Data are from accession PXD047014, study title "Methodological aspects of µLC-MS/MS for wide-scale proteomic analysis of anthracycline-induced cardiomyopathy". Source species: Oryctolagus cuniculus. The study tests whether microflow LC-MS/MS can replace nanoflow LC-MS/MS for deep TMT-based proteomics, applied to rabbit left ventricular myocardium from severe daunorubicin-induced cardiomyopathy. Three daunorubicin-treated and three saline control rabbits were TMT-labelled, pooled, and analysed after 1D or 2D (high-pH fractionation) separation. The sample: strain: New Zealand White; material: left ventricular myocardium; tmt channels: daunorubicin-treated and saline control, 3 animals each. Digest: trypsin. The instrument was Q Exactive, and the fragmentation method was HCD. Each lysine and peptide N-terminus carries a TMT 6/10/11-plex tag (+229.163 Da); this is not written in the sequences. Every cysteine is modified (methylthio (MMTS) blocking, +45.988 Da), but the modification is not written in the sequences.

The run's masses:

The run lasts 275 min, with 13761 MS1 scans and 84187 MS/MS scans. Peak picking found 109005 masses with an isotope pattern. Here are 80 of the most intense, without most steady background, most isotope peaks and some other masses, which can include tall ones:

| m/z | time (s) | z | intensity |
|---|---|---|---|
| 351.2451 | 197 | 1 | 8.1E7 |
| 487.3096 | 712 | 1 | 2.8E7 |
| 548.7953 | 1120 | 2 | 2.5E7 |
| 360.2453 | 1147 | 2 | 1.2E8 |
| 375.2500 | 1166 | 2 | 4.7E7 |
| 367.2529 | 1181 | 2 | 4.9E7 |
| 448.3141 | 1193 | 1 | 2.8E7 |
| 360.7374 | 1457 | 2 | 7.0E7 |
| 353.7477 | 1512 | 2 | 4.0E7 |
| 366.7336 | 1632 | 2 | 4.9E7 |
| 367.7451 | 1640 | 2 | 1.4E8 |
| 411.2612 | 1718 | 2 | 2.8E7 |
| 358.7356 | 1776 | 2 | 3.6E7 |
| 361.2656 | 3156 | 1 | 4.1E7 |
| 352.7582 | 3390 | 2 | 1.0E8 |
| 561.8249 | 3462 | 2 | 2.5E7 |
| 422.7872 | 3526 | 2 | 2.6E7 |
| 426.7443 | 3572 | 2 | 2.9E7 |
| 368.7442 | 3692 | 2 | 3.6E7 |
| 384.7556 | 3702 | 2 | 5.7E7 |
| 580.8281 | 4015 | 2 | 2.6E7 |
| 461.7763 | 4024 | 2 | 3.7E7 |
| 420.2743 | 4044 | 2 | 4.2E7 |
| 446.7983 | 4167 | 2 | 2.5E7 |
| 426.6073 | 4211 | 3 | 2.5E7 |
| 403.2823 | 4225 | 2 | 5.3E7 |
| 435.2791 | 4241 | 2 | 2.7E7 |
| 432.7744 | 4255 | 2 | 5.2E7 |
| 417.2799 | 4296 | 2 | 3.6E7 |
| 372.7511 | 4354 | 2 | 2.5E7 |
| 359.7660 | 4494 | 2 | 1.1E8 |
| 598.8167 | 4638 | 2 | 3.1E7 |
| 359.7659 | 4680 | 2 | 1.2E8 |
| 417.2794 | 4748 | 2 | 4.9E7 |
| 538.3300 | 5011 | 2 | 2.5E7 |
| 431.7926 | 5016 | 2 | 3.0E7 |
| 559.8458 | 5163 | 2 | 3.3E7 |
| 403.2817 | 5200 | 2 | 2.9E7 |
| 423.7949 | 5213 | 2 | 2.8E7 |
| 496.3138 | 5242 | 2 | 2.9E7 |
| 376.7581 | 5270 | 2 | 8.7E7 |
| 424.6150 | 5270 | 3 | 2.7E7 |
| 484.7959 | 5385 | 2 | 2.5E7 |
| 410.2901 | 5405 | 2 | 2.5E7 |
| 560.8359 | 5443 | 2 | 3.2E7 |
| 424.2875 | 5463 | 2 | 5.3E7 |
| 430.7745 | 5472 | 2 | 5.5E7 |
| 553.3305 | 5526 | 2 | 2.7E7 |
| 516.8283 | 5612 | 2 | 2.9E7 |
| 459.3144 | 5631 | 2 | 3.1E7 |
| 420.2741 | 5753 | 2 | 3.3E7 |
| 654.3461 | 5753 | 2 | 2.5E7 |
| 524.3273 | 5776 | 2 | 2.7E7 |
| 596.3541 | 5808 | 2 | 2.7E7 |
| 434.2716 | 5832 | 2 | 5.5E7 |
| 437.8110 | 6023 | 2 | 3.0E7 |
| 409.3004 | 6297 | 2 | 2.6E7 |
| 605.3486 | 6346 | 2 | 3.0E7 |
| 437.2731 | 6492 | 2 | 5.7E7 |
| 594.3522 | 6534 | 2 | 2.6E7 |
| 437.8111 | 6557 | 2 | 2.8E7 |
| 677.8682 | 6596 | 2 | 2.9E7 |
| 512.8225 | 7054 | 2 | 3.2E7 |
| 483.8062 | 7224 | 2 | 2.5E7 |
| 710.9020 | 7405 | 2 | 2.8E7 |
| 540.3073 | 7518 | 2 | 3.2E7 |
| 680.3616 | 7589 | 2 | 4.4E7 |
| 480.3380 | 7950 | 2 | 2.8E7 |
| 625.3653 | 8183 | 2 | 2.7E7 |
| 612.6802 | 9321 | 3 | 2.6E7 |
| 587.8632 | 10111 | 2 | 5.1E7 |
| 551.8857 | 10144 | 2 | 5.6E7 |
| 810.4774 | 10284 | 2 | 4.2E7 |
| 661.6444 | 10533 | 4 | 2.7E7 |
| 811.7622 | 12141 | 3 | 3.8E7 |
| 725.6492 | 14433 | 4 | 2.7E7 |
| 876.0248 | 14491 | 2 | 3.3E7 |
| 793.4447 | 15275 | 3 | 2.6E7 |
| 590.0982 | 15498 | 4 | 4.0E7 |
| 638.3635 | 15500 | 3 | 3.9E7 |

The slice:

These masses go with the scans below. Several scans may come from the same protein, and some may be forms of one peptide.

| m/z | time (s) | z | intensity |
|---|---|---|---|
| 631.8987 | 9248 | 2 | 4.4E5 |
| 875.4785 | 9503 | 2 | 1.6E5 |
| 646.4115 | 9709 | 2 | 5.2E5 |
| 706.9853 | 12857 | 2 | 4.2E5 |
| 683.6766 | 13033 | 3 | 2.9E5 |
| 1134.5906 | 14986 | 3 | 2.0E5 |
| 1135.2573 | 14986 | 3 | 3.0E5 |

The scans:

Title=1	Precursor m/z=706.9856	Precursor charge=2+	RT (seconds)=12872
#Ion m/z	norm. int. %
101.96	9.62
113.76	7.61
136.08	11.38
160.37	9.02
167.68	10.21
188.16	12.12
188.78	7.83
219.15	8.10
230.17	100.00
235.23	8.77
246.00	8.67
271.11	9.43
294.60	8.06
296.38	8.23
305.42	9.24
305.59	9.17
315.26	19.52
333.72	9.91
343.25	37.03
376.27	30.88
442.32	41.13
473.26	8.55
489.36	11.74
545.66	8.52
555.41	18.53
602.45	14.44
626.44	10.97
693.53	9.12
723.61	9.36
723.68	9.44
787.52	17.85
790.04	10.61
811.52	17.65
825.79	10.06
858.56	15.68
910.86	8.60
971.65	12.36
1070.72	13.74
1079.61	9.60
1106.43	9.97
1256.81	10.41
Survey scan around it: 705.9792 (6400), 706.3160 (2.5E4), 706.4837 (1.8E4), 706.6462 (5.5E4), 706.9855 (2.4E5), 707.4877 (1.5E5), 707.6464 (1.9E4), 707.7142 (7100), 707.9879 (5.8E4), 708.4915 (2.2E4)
Fragment ions:
376.27,y1+
489.36,y2+
602.45,y3+
787.52,y5+
858.56,y6+
971.65,y7+
1070.72,y8+
343.25,b1+
442.32,b2+
555.41,b3+
626.44,b4+
811.52,b6+
315.26,a1+
230.17,intact tag
Putative peptide: LVIAGQLLK [99%]

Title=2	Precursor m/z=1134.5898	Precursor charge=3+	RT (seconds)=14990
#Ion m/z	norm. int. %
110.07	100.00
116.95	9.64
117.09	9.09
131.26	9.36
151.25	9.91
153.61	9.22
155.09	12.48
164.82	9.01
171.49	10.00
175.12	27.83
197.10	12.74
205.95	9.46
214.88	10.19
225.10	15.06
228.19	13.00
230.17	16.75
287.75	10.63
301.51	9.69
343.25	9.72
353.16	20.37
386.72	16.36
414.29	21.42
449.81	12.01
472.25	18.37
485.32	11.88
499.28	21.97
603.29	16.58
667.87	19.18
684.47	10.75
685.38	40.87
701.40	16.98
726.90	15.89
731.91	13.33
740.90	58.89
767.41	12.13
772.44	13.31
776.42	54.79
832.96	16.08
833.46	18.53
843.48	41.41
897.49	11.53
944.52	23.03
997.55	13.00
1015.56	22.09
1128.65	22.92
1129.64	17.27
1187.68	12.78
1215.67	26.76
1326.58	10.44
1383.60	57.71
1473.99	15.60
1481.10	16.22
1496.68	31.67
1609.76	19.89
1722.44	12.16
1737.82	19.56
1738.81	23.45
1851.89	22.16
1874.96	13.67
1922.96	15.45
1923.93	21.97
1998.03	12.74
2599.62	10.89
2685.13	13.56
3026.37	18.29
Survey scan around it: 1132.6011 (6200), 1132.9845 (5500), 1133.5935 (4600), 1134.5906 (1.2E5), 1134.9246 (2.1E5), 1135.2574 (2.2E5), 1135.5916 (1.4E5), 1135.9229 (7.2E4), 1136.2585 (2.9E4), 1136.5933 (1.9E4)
Fragment ions:
175.12,y1+
472.25,y4+
603.29,y5+
1326.58,y12+
1383.60,y13+
1496.68,y14+
1609.76,y15+
1737.82,y16+
343.25,b1+
414.29,b2+
485.32,b3+
701.40,b5+
772.44,b6+
843.48,b7+
944.52,b8+
1015.56,b9+
1128.65,b10+
1215.67,b11+
740.90,b13++
776.42,b14++
832.96,b15++
997.55,b9-H2O+
667.87,b12-H2O++
767.41,b14-H2O++
1187.68,a11+
197.10,SH-CO internal
225.10,SH internal
353.16,SHQ internal
110.07,Imm-H
230.17,intact tag
833.46,b15++ iso1
1738.81,y16+ iso1
Putative peptide: LAASEAATAISHQAIQILGGMGYVSEMPAER [99%]

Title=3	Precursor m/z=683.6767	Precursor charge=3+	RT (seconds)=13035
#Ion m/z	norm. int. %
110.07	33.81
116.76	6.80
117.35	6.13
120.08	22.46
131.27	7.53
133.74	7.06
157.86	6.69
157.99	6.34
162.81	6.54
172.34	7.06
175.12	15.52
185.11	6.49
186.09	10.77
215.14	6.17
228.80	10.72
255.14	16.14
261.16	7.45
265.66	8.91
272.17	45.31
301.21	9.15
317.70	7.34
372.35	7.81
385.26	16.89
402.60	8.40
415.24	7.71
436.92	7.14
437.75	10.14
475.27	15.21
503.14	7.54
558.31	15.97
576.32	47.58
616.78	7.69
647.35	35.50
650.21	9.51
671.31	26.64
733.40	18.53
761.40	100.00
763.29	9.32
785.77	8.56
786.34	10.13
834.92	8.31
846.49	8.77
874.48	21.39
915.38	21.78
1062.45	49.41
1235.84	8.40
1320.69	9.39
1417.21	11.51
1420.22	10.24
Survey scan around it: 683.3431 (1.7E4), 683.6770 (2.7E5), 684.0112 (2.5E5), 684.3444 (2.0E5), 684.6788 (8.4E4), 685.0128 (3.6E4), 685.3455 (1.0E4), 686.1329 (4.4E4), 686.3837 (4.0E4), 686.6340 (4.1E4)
Fragment ions:
175.12,y1+
272.17,y2+
385.26,y3+
671.31,y5+
786.34,y6+
915.38,y7+
1062.45,y8+
301.21,b1+
475.27,b3+
576.32,b4+
647.35,b5+
761.40,b6+
874.48,b7+
255.14,y2-NH3+
558.31,b4-H2O+
733.40,a6+
846.49,a7+
186.09,AN internal
261.16,IF internal
110.07,Imm-H
120.08,Imm-F
Putative peptide: ASSTANLIFEDCHIPR [99%]

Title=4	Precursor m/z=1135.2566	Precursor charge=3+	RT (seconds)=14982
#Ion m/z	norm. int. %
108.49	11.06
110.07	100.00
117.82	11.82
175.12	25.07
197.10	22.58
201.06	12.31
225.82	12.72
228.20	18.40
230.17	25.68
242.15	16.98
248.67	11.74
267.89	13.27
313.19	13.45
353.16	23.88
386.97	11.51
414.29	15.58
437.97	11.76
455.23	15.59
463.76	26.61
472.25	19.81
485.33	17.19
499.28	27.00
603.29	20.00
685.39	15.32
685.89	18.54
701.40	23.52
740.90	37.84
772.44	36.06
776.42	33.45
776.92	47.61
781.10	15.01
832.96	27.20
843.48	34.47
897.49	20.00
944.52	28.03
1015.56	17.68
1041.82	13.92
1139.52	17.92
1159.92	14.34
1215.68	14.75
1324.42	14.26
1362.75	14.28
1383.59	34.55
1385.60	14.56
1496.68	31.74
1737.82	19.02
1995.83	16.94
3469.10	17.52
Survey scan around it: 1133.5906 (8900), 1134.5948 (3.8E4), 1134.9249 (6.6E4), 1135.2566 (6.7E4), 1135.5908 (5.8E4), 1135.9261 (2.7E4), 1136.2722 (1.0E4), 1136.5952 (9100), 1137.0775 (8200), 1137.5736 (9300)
Fragment ions:
175.12,y1+
472.25,y4+
603.29,y5+
1383.59,y13+
1496.68,y14+
1737.82,y16+
414.29,b2+
485.33,b3+
701.40,b5+
772.44,b6+
843.48,b7+
944.52,b8+
1015.56,b9+
1215.68,b11+
740.90,b13++
776.42,b14++
832.96,b15++
455.23,y4-NH3+
242.15,IQ internal
313.19,QAI internal
353.16,SHQ internal
110.07,Imm-H
230.17,intact tag
776.92,b14++ iso1
Putative peptide: LAASEAATAISHQAIQILGGMGYVSEMPAER with an M+2 precursor [99%]

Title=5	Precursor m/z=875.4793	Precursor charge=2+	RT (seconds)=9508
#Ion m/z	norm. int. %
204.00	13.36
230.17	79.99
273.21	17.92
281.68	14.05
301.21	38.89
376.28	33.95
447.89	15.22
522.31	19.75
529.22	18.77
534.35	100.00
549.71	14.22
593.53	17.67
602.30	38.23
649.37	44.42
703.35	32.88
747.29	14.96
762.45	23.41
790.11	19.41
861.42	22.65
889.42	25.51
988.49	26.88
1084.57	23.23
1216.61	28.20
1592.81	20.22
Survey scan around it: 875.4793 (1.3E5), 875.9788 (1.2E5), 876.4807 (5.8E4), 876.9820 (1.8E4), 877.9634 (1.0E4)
Fragment ions:
376.28,y1+
534.35,y3+
649.37,y4+
762.45,y5+
301.21,b1+
602.30,b4+
703.35,b5+
889.42,b6+
988.49,b7+
1216.61,b9+
273.21,a1+
861.42,a6+
230.17,intact tag
Putative peptide: AEGDTWVLN[Deamidated]GTK [99%]

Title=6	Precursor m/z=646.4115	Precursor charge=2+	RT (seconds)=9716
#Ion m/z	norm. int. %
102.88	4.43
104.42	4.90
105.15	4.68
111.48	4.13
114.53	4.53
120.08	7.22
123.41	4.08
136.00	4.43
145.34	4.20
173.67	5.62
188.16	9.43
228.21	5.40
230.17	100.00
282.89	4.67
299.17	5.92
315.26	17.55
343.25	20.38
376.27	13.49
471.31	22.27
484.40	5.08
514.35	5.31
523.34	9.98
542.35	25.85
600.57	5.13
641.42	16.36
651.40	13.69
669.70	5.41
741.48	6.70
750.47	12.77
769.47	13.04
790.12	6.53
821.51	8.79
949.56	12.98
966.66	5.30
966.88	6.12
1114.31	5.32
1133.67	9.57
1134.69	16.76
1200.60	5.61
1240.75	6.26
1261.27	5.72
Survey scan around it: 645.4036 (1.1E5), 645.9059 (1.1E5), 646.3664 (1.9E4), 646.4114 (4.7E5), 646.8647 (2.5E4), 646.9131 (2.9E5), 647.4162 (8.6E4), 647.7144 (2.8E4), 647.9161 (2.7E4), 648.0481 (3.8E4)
Fragment ions:
376.27,y1+
523.34,y2+
651.40,y3+
750.47,y4+
821.51,y5+
949.56,y6+
343.25,b1+
471.31,b2+
542.35,b3+
641.42,b4+
769.47,b5+
315.26,a1+
514.35,a3+
741.48,a5+
299.17,QAV internal
120.08,Imm-F
230.17,intact tag
Putative peptide: LQAVQFK [99%]

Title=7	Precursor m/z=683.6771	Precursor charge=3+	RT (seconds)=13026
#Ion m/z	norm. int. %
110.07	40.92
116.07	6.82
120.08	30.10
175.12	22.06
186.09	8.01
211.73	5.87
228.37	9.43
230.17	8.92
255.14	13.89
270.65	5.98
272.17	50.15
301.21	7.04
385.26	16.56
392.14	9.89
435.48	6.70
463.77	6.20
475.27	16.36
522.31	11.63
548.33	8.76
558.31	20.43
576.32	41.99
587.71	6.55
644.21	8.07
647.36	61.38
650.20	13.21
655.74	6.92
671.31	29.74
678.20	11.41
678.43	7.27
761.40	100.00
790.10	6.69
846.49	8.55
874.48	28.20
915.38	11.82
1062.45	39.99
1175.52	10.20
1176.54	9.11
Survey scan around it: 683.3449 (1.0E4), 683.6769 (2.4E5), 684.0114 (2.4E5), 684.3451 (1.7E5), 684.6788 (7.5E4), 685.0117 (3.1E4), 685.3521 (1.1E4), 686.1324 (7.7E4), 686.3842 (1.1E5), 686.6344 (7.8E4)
Same precursor as scan 3 and at about the same time. Recurring here: scan 3's b6+, b7+, y1+, y2+, y3+, y5+, y7+ and y8+.
Fragment ions:
175.12,y1+
272.17,y2+
385.26,y3+
522.31,y4+
671.31,y5+
915.38,y7+
1062.45,y8+
1175.52,y9+
301.21,b1+
475.27,b3+
576.32,b4+
647.36,b5+
761.40,b6+
874.48,b7+
255.14,y2-NH3+
558.31,b4-H2O+
548.33,a4+
846.49,a7+
186.09,AN internal
392.14,FED internal
110.07,Imm-H
120.08,Imm-F
230.17,intact tag
Putative peptide: ASSTANLIFEDCHIPR [99%]

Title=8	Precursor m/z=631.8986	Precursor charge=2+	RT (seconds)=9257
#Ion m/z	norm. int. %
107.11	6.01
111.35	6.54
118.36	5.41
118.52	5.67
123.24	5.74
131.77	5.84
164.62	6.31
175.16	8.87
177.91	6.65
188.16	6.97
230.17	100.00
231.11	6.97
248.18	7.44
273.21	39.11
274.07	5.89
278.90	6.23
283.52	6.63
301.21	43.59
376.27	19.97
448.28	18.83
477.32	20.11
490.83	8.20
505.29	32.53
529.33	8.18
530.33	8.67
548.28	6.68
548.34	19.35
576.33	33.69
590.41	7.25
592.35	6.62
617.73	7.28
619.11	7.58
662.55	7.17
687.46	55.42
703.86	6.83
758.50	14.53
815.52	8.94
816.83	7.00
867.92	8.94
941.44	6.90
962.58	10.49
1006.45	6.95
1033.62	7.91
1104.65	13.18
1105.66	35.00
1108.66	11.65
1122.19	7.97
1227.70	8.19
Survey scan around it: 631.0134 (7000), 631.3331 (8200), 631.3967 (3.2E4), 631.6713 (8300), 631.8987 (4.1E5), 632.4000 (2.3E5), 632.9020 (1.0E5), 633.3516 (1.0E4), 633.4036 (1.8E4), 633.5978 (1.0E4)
Fragment ions:
376.27,y1+
477.32,y2+
590.41,y3+
687.46,y4+
758.50,y5+
815.52,y6+
962.58,y7+
301.21,b1+
448.28,b2+
505.29,b3+
576.33,b4+
273.21,a1+
548.34,a4+
230.17,intact tag
Putative peptide: AFGAPLTK [99%]

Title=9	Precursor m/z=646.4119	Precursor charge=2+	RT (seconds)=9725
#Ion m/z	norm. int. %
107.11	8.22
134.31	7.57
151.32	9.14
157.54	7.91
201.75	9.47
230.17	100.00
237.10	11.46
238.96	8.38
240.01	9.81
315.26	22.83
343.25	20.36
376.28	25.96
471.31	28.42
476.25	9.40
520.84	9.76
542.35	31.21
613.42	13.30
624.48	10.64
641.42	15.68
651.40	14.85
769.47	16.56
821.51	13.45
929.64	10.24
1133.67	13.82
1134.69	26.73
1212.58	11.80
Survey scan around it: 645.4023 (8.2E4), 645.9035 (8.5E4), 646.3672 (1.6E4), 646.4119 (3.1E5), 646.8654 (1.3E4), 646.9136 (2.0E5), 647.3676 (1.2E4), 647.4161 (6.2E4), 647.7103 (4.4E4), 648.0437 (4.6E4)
The same precursor as scan 6 and at about the same time. Recurring here: that scan's b1+, b2+, b3+, b4+, b5+, y1+, y3+ and y5+.
Fragment ions:
376.28,y1+
651.40,y3+
821.51,y5+
343.25,b1+
471.31,b2+
542.35,b3+
641.42,b4+
769.47,b5+
315.26,a1+
613.42,a4+
230.17,intact tag
Putative peptide: LQAVQFK [99%]

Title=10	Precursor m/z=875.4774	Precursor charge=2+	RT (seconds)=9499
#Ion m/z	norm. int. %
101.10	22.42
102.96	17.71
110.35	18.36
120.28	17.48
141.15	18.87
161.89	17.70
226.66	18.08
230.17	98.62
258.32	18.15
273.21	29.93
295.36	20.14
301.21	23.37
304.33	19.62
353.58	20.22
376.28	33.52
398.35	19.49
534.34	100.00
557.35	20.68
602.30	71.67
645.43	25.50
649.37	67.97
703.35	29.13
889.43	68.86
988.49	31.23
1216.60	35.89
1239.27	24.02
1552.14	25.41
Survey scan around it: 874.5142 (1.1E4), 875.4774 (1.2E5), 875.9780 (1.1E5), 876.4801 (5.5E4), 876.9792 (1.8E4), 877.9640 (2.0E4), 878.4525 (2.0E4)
Same precursor as scan 5 and at about the same time. The peaks in common include that scan's b4+, b5+, b6+, b7+, b9+, y1+, y3+ and y4+.
Fragment ions:
376.28,y1+
534.34,y3+
649.37,y4+
301.21,b1+
602.30,b4+
703.35,b5+
889.43,b6+
988.49,b7+
1216.60,b9+
273.21,a1+
230.17,intact tag
Putative peptide: AEGDTWVLN[Deamidated]GTK [90%]

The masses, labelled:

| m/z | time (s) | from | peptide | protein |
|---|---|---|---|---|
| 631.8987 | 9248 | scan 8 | AFGAPLTK | ACADS |
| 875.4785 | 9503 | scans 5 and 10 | AEGDTWVLN[Deamidated]GTK | ACADS |
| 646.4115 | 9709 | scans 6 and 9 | LQAVQFK | ACADS |
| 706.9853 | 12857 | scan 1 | LVIAGQLLK | ACADS |
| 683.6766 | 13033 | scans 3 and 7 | ASSTANLIFEDCHIPR | ACADS |
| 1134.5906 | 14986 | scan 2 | LAASEAATAISHQAIQILGGMGYVSEMPAER | ACADS |
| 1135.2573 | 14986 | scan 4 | LAASEAATAISHQAIQILGGMGYVSEMPAER with an M+2 precursor | ACADS |

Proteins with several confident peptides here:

- Scans 1, 2, 3, 4, 5, 6, 7, 8, 9 and 10: 6 peptides of Short-chain specific acyl-CoA dehydrogenase, mitochondrial (ACADS, A0A5F9C8K0). These scans cover residues 371-382, 434-449, 498-512, 549-579 and 599-607 of its 611 residues.